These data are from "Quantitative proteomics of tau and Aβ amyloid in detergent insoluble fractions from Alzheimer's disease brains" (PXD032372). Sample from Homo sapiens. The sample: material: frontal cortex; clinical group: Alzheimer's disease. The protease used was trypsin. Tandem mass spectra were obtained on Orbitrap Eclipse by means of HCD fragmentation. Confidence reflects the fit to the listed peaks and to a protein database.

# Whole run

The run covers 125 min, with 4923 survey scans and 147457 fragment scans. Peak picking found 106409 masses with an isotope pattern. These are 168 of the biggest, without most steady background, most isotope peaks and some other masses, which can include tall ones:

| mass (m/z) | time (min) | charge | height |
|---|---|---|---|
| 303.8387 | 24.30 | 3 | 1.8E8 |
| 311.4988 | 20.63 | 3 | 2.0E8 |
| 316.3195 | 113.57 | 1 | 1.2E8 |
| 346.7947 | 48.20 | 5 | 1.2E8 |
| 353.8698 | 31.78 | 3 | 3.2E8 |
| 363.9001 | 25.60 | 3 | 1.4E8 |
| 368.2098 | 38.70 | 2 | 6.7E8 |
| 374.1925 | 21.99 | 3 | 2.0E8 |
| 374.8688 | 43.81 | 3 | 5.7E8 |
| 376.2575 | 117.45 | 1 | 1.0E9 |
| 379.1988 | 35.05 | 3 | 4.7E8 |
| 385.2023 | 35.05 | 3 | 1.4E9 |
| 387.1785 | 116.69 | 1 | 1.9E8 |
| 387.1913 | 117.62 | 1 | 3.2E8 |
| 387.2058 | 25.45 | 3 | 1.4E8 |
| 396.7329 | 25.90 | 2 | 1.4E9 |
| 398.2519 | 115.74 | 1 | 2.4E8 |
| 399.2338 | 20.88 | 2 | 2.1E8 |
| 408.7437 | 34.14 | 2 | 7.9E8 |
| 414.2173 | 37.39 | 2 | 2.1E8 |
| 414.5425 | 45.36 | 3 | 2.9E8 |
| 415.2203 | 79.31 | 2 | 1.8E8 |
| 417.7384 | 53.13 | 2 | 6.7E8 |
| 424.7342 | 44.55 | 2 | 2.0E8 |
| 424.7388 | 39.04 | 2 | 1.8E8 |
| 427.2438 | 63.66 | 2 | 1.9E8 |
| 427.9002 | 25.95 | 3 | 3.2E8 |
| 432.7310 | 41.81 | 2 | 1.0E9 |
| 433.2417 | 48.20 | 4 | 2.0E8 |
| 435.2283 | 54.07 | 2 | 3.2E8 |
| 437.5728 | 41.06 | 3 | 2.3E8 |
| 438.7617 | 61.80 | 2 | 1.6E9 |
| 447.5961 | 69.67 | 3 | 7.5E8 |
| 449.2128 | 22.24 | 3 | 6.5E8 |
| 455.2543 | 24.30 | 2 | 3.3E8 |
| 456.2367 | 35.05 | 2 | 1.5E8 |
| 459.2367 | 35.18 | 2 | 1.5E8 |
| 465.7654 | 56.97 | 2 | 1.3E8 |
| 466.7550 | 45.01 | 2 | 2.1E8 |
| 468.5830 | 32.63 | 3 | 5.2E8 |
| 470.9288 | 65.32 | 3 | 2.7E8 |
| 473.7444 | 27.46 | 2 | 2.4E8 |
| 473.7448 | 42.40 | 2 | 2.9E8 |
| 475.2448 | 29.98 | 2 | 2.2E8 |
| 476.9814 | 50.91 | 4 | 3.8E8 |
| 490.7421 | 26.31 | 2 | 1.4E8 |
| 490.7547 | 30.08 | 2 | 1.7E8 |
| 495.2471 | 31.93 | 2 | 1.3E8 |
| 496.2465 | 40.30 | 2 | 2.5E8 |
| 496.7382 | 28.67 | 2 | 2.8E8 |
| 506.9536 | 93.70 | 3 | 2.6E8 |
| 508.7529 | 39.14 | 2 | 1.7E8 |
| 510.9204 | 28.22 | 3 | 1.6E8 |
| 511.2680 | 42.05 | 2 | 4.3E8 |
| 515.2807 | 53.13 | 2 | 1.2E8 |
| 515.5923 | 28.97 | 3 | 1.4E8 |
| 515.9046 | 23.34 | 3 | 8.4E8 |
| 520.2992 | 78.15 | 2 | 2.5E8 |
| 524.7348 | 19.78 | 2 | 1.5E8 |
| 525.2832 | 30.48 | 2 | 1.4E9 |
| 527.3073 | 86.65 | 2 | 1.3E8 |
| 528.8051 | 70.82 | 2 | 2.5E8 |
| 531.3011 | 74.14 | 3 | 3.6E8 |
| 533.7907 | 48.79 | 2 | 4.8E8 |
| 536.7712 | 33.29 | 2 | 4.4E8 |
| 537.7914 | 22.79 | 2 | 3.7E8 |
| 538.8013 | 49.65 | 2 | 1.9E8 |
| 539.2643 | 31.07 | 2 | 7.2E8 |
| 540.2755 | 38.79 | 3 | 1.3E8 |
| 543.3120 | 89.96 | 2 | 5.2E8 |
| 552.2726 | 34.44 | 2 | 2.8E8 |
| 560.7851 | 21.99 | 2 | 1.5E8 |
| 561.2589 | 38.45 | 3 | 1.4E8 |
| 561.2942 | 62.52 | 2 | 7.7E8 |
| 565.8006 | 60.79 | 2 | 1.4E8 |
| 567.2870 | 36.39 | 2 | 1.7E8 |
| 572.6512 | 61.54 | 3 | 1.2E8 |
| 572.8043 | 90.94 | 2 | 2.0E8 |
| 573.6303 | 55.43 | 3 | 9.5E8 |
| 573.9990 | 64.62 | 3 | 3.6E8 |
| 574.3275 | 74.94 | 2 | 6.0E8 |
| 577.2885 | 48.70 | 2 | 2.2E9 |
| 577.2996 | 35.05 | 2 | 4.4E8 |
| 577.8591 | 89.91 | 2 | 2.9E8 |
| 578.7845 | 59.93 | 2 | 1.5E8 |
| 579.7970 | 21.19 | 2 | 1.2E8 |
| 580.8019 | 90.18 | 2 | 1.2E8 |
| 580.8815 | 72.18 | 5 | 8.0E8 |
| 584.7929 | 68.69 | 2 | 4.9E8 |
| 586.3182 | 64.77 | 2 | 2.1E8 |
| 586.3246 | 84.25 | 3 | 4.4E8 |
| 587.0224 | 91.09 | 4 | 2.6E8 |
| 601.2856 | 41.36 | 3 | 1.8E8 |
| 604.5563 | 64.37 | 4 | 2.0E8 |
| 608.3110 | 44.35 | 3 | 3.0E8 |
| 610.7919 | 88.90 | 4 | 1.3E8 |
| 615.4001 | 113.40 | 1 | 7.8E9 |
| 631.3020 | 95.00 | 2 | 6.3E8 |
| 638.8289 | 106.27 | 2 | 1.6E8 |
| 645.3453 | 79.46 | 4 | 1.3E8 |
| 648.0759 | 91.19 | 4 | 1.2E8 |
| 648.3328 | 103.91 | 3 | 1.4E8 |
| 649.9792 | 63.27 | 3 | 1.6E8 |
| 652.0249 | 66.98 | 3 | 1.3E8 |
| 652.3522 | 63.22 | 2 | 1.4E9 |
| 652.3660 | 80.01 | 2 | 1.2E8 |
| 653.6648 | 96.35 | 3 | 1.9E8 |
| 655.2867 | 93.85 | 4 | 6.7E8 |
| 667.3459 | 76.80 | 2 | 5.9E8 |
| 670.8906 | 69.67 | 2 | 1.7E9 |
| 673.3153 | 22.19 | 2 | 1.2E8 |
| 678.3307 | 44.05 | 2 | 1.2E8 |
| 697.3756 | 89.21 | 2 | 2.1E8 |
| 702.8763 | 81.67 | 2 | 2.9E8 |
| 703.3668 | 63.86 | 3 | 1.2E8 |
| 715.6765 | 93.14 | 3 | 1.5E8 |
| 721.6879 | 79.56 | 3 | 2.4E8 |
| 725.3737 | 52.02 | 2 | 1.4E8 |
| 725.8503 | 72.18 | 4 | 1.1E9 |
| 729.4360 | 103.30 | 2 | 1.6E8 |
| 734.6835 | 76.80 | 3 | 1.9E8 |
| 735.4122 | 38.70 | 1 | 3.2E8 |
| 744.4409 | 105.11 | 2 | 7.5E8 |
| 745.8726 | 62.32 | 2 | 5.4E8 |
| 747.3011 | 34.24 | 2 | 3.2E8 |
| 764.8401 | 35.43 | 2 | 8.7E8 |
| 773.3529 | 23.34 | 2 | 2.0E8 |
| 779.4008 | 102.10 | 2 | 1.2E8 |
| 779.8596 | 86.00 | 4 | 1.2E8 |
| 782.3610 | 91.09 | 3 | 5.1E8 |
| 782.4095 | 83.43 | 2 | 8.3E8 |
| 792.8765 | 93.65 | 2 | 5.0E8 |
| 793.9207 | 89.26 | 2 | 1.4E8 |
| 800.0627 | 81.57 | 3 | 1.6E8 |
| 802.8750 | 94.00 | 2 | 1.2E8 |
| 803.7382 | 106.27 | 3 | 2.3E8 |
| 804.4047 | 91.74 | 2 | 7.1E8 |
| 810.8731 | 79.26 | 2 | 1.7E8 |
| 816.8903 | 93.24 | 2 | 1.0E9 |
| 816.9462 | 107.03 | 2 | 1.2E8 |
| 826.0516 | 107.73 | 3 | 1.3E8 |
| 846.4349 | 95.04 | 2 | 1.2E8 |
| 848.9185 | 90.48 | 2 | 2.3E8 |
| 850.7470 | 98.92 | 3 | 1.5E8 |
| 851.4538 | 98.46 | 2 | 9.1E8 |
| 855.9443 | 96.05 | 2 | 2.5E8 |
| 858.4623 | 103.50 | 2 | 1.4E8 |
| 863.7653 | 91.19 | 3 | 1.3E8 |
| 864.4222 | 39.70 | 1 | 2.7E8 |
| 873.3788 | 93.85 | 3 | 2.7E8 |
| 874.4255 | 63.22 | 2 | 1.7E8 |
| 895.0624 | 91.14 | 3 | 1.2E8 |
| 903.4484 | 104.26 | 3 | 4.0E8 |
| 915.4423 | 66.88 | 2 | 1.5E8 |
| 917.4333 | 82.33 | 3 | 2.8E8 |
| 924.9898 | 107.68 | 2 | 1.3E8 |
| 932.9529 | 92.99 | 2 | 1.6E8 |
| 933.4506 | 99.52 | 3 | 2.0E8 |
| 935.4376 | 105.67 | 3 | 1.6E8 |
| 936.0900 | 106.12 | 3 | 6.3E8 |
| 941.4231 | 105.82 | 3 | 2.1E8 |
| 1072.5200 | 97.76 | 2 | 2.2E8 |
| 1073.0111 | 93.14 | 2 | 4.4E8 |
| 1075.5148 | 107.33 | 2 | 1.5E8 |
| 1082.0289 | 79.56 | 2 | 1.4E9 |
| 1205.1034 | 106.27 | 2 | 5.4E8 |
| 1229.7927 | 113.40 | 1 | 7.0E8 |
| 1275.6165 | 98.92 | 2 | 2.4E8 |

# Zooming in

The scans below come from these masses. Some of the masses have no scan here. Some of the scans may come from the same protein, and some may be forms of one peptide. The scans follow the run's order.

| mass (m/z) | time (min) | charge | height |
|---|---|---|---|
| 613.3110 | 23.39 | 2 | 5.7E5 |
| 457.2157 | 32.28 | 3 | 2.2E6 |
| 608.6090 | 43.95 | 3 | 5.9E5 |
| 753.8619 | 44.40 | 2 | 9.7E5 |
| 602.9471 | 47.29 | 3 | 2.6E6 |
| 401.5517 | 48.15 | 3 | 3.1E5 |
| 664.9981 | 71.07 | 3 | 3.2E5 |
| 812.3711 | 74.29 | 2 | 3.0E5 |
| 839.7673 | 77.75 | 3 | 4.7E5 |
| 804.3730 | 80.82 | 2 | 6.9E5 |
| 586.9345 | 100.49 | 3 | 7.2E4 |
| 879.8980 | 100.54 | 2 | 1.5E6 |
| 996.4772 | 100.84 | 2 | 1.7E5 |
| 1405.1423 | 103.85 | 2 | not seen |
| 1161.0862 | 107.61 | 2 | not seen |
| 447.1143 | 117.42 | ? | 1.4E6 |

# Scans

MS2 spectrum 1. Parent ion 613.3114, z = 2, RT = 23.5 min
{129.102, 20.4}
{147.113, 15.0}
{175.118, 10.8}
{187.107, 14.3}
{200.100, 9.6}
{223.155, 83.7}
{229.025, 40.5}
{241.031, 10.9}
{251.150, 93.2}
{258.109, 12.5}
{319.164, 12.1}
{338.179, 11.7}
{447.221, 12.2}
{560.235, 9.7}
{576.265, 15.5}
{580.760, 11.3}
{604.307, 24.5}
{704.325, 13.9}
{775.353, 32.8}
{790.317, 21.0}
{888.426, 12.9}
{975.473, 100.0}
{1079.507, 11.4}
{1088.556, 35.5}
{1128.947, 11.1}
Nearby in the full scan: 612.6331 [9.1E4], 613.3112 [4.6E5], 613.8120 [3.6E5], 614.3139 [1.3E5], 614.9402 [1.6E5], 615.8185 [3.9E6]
Annotation:
975.473 y9
251.150 b2
223.155 a2
1088.556 y10
775.353 y7
604.307 precursor-H2O++
129.102 y1-H2O
576.265 y5
147.113 y1
704.325 y6
888.426 y8
258.109 internal QE
447.221 y4
319.164 y3
338.179 b3
1079.507 b10
Assignment: HLSIAQEQGDK
Probability: 99%
Could also be: n/a
Protein: G-protein-signaling modulator 1 (GPSM1, Q86YR5)

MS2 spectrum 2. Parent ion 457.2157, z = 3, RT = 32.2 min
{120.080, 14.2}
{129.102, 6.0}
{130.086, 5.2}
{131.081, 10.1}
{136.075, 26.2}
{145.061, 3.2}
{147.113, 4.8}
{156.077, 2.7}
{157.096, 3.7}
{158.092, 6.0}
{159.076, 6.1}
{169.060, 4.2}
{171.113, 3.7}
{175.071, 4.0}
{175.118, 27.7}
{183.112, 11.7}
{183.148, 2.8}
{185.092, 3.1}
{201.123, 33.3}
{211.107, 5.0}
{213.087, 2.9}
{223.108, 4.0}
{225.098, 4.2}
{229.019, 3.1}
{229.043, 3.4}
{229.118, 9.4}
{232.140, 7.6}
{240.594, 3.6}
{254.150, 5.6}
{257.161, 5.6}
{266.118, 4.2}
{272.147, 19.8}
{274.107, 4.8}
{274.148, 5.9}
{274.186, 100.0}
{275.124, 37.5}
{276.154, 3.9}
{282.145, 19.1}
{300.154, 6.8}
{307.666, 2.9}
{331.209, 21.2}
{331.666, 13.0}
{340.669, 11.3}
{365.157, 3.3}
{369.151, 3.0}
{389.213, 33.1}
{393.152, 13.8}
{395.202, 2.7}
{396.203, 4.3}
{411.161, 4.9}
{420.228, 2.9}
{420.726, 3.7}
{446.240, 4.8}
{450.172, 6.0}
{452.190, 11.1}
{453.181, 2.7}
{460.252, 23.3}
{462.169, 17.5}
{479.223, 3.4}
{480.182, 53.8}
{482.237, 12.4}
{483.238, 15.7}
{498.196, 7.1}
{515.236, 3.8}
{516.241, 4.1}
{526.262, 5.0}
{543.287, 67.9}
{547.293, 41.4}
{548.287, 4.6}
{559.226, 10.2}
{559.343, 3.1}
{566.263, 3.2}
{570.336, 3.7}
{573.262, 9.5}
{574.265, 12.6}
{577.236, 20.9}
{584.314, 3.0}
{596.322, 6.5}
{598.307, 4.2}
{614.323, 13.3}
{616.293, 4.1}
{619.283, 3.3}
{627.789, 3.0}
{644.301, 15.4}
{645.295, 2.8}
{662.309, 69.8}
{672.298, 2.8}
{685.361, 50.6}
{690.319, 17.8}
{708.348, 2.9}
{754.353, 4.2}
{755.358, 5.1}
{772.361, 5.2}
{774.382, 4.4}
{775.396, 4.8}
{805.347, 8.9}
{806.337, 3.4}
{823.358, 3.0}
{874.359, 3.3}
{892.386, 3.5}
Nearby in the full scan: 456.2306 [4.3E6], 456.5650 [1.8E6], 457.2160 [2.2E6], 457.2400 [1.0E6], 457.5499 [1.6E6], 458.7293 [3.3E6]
Annotation:
274.186 y2
662.309 y6
480.182 b5-H2O
547.293 y5
389.213 y3
175.118 y1
460.252 y4
577.236 b6-H2O
690.319 b7-H2O
644.301 y6-H2O
393.152 b4-H2O
805.347 b8-H2O
498.196 b5
159.076 a2
158.092 y1-NH3
274.148 y5++
257.161 y2-NH3
411.161 b4
274.107 b3
775.396 y7
225.098 internal SH
169.060 b2-H2O
157.096 internal SP-CO
240.594 b5-H2O++
892.386 b9-H2O
145.061 internal GS
185.092 internal SP
369.151 internal GSHS
823.358 b8
645.295 y6-NH3
Assignment: EGSHSPLDSADVR
Probability: 99%
Could also be: n/a
Protein: G-protein-signaling modulator 1 (GPSM1, Q86YR5)
Likely interfering peptide: EVAAPDVGR, charge 2, m/z 457.24; its peaks: b2 229.118, y2 232.140, b3 300.154, y3 331.209, y5 543.287, y6 614.323, y7 685.361

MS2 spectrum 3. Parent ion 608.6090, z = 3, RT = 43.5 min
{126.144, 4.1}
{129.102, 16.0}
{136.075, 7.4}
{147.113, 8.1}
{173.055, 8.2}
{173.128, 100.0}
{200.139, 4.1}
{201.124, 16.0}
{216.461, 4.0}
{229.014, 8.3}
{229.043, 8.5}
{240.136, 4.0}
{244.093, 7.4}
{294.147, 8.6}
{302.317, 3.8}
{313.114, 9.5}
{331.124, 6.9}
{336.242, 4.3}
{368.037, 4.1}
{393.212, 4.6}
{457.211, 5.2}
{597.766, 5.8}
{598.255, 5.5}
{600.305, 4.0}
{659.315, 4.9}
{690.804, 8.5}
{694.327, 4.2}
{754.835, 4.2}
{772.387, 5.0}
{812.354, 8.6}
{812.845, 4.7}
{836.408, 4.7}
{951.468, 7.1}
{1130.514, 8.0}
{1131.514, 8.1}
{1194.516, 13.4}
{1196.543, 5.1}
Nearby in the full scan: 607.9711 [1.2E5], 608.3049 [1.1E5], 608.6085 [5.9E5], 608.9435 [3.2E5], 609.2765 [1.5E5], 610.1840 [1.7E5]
Annotation:
173.128 a2
129.102 y1-H2O
201.124 b2
1194.516 y9
812.354 y14++
294.147 y2
690.804 y11++
173.055 internal DG
147.113 y1
1131.514 y9-CH4SO isotope
1130.514 y9-CH4SO
136.075 immonium Y
244.093 internal EN
331.124 internal DGAS
597.766 y9++
457.211 y3
836.408 y6
393.212 y3-CH4SO
754.835 y13++
Assignment: SLDGASVN[+0.9840]ENHEIYM[+15.9949]K
Probability: 55%
Could also be: SLDGASVNEN[+0.9840]HEIYM[+15.9949]K (40%)
These differ only in where the modification sits.
Protein: Isoform 4 of Band 4.1-like protein 3 (EPB41L3, Q9Y2J2-4) (or a close relative)

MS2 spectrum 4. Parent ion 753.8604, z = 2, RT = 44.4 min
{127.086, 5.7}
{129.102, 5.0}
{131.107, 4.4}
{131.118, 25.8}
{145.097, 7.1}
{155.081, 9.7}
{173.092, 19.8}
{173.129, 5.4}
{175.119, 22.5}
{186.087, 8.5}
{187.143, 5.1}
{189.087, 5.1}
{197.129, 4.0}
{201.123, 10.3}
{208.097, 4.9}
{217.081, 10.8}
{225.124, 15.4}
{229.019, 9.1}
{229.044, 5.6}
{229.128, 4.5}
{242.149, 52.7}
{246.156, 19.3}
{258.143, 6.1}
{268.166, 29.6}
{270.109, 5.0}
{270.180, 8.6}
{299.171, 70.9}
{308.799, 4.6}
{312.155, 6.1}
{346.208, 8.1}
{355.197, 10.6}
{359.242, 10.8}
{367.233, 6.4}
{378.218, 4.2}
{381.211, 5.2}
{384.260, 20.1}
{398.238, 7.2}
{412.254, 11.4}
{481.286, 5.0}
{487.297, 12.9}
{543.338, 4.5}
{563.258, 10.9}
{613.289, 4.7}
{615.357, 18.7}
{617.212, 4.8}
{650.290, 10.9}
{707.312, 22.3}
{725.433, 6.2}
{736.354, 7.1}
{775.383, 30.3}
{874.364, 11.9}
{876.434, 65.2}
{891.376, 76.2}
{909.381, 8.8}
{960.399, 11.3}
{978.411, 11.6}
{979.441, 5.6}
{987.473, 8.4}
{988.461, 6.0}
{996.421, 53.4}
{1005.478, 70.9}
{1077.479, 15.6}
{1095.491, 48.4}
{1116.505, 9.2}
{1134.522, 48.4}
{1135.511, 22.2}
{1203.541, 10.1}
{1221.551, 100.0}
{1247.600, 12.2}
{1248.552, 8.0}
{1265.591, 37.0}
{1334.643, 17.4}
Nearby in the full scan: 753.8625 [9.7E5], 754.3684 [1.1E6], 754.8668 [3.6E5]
Annotation:
1221.551 y10
1005.478 y8
876.434 y7
242.149 internal QL
1134.522 y9
775.383 y6
268.166 b3-H2O
175.119 y1
173.092 b2
246.156 y2
615.357 y5
1334.643 y11
487.297 y4
874.364 b8-H2O
217.081 internal SE
359.242 y3
355.197 b4-H2O
201.123 internal LS
1203.541 y10-H2O
155.081 b2-H2O
1116.505 y9-H2O
987.473 y8-H2O
145.097 a2
988.461 y8-NH3
173.129 internal LS-CO
189.087 internal SE-CO
229.128 y2-NH3
Assignment: ATLSEETC[+57.0215]QQLAR
Probability: 99%
Could also be: n/a
Protein: 3',5'-cyclic-AMP phosphodiesterase 4A (PDE4A, P27815)

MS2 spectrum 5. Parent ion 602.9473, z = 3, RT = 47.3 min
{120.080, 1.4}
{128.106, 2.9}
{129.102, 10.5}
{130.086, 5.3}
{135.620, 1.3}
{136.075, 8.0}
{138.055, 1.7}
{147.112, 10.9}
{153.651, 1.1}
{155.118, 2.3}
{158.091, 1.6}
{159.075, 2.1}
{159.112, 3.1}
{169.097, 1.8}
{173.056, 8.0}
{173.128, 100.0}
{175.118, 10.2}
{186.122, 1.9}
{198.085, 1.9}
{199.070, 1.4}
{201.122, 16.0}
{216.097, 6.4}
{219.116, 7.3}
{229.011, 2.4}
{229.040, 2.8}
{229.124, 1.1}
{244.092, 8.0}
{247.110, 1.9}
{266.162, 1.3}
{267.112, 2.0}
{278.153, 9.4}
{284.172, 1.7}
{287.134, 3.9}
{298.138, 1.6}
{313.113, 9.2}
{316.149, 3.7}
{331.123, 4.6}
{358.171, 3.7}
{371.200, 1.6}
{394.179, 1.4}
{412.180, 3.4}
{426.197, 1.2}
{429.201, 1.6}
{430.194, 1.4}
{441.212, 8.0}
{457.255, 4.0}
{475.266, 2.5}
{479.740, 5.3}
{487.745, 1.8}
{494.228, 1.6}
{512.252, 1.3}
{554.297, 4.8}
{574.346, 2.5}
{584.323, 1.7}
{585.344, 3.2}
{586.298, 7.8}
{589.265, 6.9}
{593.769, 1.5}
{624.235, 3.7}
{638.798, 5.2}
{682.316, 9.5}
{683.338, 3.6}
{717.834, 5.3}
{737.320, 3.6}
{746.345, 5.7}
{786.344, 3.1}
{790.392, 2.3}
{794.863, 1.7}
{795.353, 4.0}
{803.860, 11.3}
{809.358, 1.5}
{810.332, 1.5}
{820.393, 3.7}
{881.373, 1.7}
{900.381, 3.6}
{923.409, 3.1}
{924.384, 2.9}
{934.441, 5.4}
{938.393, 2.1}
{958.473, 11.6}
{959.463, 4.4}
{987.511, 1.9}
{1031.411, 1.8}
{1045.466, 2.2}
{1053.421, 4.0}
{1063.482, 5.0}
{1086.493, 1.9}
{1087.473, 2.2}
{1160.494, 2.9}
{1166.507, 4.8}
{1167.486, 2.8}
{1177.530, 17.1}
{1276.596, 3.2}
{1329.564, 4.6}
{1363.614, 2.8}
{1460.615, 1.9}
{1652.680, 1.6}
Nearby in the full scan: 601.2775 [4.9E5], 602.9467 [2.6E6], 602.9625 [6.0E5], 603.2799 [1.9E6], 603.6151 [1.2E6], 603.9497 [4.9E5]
Annotation:
173.128 a2
1177.530 y9
201.122 b2
803.860 y14++
147.112 y1
129.102 y1-H2O
682.316 y11++
278.153 y2
244.092 internal NE
441.212 y3
173.056 internal DG
136.075 immonium Y
589.265 y9++
216.097 internal GAS
746.345 y13++
934.441 y7
130.086 y1-NH3
717.834 y12++
638.798 y10++
1063.482 y8
554.297 y4
331.123 internal DGAS
795.353 y14-NH3++
316.149 b3
820.393 y6
683.338 y5
1276.596 y10
1160.494 y9-NH3
1363.614 y11
1045.466 y8-H2O
159.075 internal AS
198.085 internal GAS-H2O
794.863 y14-H2O++
298.138 b3-H2O
430.194 internal SVNE
426.197 b5-H2O
Assignment: SLDGASVNENHEIYMK
Probability: 99%
Could also be: n/a
Protein: Isoform 4 of Band 4.1-like protein 3 (EPB41L3, Q9Y2J2-4) (or a close relative)

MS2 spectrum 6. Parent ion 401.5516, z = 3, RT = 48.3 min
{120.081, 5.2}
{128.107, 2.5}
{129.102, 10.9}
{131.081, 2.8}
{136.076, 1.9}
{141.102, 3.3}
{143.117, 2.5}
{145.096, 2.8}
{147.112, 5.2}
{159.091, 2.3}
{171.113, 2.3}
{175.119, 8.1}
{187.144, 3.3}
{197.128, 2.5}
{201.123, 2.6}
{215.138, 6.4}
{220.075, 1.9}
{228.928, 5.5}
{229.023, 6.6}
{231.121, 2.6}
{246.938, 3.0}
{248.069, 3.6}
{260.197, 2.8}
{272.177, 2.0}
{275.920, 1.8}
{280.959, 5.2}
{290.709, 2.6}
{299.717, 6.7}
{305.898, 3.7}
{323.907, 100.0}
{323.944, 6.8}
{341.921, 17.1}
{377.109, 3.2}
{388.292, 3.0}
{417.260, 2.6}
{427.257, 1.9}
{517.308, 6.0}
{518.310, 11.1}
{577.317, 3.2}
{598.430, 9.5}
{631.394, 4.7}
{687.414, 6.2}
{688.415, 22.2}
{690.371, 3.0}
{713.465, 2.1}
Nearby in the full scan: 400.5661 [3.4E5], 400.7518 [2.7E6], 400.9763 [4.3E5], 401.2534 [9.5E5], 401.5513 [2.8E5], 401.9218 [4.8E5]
Annotation:
129.102 y1-H2O
598.430 y5
299.717 y5++
147.112 y1
248.069 b2
377.109 b3
388.292 y3
260.197 y2
713.465 y6
220.075 a2
Assignment: SC[+57.0215]EIDPIKLK
Probability: 90%
Could also be: n/a
Protein: Ras GTPase-activating protein 2 (RASA2, Q15283)

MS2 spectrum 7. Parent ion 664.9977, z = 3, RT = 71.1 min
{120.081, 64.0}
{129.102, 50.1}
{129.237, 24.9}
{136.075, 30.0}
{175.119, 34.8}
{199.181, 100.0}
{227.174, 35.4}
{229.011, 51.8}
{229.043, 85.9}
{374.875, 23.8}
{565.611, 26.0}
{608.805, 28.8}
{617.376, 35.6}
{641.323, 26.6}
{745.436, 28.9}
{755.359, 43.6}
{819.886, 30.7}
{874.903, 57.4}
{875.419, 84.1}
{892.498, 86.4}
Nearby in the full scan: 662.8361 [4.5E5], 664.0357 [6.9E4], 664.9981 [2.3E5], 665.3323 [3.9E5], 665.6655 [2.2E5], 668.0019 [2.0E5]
Annotation:
199.181 a2
892.498 y7
120.081 immonium F
874.903 y14-H2O++
755.359 y12++
617.376 y5
227.174 b2
175.119 y1
819.886 y13++
745.436 y6
Assignment: LLQEDNC[+57.0215]DIFQNLSKR
Probability: 90%
Could also be: n/a
Protein: 3',5'-cyclic-AMP phosphodiesterase 4A (PDE4A, P27815)

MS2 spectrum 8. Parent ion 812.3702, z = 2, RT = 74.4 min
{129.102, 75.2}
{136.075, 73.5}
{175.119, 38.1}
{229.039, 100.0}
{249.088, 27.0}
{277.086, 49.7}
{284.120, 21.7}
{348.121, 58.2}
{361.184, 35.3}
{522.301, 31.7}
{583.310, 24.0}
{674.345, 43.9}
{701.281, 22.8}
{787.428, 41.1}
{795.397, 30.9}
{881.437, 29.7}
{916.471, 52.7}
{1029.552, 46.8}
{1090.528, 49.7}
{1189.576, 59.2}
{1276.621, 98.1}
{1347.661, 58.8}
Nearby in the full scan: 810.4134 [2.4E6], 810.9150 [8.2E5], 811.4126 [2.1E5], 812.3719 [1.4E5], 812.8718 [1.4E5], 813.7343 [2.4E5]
Annotation:
1276.621 y11
1189.576 y10
1347.661 y12
348.121 b3
916.471 y8
277.086 b2
1029.552 y9
674.345 y6
787.428 y7
175.119 y1
361.184 y3
249.088 a2
Assignment: M[+15.9949]EASC[+57.0215]LELALEGER
Probability: 99%
Could also be: n/a
Protein: G-protein-signaling modulator 1 (GPSM1, Q86YR5) (or a close relative)

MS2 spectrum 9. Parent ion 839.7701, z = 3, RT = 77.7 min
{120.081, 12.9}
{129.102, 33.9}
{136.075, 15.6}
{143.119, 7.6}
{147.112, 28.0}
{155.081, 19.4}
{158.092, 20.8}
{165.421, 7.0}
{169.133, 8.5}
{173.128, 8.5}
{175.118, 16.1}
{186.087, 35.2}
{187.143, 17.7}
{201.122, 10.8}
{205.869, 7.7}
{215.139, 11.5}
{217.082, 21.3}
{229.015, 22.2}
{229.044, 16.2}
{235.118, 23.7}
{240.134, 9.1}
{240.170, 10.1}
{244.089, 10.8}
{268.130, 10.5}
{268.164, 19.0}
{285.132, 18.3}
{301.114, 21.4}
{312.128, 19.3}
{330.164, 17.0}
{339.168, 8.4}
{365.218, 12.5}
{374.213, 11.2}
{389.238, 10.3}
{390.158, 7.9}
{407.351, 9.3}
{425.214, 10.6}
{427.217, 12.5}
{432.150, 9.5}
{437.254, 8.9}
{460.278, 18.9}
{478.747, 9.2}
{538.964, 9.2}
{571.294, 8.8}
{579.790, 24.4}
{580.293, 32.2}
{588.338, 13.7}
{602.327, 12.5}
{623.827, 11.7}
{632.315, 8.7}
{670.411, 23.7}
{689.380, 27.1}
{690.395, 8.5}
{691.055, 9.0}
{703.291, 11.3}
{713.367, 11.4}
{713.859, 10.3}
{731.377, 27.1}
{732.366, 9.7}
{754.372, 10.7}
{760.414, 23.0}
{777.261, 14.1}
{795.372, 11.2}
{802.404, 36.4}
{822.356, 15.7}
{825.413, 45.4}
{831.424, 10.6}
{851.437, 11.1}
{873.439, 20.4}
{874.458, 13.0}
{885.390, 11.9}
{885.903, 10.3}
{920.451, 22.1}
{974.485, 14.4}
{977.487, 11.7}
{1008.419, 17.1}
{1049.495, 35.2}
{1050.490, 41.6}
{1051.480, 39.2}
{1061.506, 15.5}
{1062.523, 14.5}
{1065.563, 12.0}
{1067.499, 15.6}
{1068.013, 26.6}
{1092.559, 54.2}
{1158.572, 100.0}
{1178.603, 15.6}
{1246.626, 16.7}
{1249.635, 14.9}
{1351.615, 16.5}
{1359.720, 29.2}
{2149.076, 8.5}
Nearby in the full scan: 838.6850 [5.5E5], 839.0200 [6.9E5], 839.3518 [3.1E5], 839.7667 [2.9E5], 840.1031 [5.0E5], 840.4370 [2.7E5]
Annotation:
1158.572 y11
1092.559 b11
825.413 b8
802.404 y7
580.293 y11++ isotope
1359.720 b14
731.377 y6
579.790 y11++
158.092 y1-NH3
873.439 y8
268.164 internal PGL
187.143 a2
1246.626 b13
175.118 y1
1061.506 y10
974.485 y9
365.218 internal PGLP
602.327 y5
623.827 b13++
215.139 b2
713.367 y14++
374.213 y3
754.372 b7
478.747 y9-H2O++
Assignment: TLSVSEHAPGLPGLPSTAAEVEAQR
Probability: 99%
Could also be: n/a
Protein: 3',5'-cyclic-AMP phosphodiesterase 4A (PDE4A, P27815)

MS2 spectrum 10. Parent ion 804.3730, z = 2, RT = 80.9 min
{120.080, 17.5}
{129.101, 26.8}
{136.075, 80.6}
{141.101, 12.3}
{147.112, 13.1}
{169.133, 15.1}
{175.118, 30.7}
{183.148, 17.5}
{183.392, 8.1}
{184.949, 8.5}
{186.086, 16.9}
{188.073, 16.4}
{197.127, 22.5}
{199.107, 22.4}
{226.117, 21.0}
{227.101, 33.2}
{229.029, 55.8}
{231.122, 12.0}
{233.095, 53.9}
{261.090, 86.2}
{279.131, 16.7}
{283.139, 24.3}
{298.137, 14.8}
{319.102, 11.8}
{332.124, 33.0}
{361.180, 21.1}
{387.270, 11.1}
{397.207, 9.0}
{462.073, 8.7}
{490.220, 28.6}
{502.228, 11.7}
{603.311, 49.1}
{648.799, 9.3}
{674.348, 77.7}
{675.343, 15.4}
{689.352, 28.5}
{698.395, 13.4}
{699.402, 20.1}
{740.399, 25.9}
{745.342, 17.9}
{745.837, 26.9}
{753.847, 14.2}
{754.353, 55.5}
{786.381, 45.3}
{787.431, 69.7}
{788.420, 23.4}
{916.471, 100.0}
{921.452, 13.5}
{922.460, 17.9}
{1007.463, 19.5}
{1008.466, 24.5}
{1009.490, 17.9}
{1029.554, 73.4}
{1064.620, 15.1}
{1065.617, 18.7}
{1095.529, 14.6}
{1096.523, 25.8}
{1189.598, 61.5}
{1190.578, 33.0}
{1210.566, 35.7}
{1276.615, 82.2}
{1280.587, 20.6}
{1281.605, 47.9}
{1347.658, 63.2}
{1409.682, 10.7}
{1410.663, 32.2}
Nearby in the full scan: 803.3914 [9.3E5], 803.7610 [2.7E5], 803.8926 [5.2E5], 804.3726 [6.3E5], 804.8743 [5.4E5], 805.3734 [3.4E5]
Relative to scan 8, this peptide measures about 15.99 Da lighter. Recurring here: that scan's y3, y6, y7, y8, y9, y10, y11 and y12. Shifted by that mass: scan 8's b2 to 261.090, b3 to 332.124.
Annotation:
916.471 y8
261.090 b2
1276.615 y11
674.348 y6
1029.554 y9
787.431 y7
1347.658 y12
1189.598 y10
233.095 a2
603.311 y5
332.124 b3
175.118 y1
490.220 y4
361.180 y3
Assignment: MEASC[+57.0215]LELALEGER
Probability: 99%
Could also be: n/a
Protein: G-protein-signaling modulator 1 (GPSM1, Q86YR5) (or a close relative)

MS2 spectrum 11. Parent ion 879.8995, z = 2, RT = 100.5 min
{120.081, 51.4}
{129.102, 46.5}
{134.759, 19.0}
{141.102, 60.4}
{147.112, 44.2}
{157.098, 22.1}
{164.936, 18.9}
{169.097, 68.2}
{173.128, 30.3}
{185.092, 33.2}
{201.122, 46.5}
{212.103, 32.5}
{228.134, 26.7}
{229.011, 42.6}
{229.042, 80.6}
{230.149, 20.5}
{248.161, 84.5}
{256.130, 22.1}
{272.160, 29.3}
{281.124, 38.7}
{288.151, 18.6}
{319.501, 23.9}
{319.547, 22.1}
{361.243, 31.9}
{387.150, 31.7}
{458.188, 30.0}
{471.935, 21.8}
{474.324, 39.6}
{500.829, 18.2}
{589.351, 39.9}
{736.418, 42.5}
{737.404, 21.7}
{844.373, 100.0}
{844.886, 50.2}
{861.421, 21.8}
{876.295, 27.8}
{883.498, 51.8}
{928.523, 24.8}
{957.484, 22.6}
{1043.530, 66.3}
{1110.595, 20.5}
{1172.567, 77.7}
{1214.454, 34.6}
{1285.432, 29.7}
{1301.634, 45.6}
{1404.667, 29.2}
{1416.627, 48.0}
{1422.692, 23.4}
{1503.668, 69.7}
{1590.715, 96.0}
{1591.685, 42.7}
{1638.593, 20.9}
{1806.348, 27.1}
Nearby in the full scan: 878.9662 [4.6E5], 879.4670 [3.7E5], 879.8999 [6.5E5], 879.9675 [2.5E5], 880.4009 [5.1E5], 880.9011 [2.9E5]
Annotation:
844.373 y14++
1590.715 y13
248.161 y2
1172.567 y9
1503.668 y12
169.097 b2
1043.530 y8
141.102 a2
883.498 y7
120.081 immonium F
1416.627 y11
129.102 y1-H2O
147.112 y1
736.418 y6
589.351 y5
474.324 y4
185.092 internal PS
361.243 y3
387.150 internal PSSD
458.188 b5
876.295 b8
228.134 a3
157.098 internal PS-CO
256.130 b3
230.149 y2-H2O
Assignment: APSSDEEC[+57.0215]FFDLLTK
Probability: 99%
Could also be: n/a
Protein: G-protein-signaling modulator 1 (GPSM1, Q86YR5)

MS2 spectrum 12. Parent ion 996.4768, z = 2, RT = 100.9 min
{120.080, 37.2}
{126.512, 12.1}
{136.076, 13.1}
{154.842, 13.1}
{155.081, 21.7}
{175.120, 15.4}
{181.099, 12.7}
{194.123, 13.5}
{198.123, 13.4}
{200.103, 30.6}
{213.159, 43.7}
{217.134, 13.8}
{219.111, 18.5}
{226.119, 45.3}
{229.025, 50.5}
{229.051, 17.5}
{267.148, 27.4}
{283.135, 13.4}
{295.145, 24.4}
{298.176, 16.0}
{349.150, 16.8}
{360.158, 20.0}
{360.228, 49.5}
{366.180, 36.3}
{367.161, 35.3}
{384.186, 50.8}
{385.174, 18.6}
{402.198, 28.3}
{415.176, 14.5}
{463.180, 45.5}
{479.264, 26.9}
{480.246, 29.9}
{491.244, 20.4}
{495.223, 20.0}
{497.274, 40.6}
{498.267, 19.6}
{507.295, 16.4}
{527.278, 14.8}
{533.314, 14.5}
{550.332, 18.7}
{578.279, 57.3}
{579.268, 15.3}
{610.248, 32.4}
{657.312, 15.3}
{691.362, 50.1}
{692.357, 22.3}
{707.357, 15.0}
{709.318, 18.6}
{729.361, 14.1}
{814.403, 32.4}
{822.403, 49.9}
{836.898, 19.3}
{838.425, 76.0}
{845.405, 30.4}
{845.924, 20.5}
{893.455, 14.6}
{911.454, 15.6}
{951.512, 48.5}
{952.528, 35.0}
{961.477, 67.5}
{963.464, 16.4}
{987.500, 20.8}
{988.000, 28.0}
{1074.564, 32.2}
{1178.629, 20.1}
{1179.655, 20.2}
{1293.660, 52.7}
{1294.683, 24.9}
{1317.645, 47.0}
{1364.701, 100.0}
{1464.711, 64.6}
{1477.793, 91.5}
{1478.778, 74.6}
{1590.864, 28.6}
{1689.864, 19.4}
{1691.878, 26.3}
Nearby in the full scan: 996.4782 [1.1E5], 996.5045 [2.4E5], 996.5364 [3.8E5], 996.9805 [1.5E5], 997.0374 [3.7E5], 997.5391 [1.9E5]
Annotation:
961.477 y7
1464.711 y11
1317.645 y10
120.080 immonium F
814.403 y6
1074.564 y8
845.405 y13++
836.898 y13-NH3++
175.120 y1
136.076 immonium Y
Assignment: TSNPQFNEIFYFEVTR
Probability: 90%
Could also be: n/a
Protein: Ras GTPase-activating protein 2 (RASA2, Q15283)

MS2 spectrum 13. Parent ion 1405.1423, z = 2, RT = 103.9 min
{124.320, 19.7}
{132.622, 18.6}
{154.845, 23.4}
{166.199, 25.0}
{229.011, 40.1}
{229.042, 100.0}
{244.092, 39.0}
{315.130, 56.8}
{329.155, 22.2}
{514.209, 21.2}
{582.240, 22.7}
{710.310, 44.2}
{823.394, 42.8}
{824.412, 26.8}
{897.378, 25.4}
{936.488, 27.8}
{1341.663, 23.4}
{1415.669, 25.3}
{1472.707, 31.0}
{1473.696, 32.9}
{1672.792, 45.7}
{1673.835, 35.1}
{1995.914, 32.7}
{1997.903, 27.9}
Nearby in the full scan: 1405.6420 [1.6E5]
Annotation:
315.130 b3
1672.792 y14
710.310 y5
823.394 y6
244.092 b2
1995.914 y16
1472.707 y12
936.488 y7
1415.669 y11
582.240 y4
Assignment: DQAVEAQAC[+57.0215]YSLGNTYTLLQDYER as its M+1 isotope
Probability: 90%
Could also be: n/a
Protein: G-protein-signaling modulator 1 (GPSM1, Q86YR5)

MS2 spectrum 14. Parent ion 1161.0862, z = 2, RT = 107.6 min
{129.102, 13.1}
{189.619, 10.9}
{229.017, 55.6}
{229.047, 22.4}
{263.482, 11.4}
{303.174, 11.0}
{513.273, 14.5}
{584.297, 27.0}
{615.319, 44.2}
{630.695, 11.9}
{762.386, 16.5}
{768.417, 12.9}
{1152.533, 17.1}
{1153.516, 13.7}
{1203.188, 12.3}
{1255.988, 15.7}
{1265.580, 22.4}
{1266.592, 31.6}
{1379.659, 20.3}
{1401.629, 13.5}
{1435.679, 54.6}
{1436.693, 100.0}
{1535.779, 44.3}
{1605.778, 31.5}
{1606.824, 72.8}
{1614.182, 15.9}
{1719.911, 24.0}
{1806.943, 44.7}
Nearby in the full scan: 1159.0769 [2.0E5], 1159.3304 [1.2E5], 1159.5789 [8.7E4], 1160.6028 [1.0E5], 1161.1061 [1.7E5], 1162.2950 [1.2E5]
Annotation: none made
Assignment: no confident match

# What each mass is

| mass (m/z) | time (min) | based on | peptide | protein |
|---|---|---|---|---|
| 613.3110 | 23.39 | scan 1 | HLSIAQEQGDK | GPSM1 |
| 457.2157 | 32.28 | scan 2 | EGSHSPLDSADVR | GPSM1 |
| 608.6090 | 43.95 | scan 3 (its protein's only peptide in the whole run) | SLDGASVN[+0.9840]ENHEIYM[+15.9949]K (site uncertain) | EPB41L3 (or a close relative) (rests on one peptide) |
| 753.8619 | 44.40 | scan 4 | ATLSEETC[+57.0215]QQLAR | PDE4A |
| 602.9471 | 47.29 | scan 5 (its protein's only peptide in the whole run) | SLDGASVNENHEIYMK | EPB41L3 (or a close relative) (rests on one peptide) |
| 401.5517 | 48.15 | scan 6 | SC[+57.0215]EIDPIKLK | RASA2 |
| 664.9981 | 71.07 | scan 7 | LLQEDNC[+57.0215]DIFQNLSKR | PDE4A |
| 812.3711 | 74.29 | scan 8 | M[+15.9949]EASC[+57.0215]LELALEGER | GPSM1 (or a close relative) |
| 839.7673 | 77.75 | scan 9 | TLSVSEHAPGLPGLPSTAAEVEAQR | PDE4A |
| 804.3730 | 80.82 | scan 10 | MEASC[+57.0215]LELALEGER | GPSM1 (or a close relative) |
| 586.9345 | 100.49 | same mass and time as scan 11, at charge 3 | APSSDEEC[+57.0215]FFDLLTK | GPSM1 |
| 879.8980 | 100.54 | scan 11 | APSSDEEC[+57.0215]FFDLLTK | GPSM1 |
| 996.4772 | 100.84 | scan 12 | TSNPQFNEIFYFEVTR | RASA2 |
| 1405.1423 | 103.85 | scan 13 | DQAVEAQAC[+57.0215]YSLGNTYTLLQDYER as its M+1 isotope | GPSM1 |
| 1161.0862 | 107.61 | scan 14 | unknown | - |
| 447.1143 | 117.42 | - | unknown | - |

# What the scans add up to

- Scans 1, 2, 8, 10, 11 and 13: 5 peptides of G-protein-signaling modulator 1 (GPSM1, Q86YR5). These scans cover residues 24-37, 132-142, 284-307, 467-479 and 490-504 of its 675 residues. 1 of the peptides could also come from a close relative.
- Scans 4, 7 and 9: 3 peptides of 3',5'-cyclic-AMP phosphodiesterase 4A (PDE4A, P27815). These scans cover residues 220-232, 513-528 and 826-850 of its 886 residues.
- Scans 6 and 12: 2 peptides of Ras GTPase-activating protein 2 (RASA2, Q15283). These scans cover residues 216-231 and 435-444 of its 850 residues.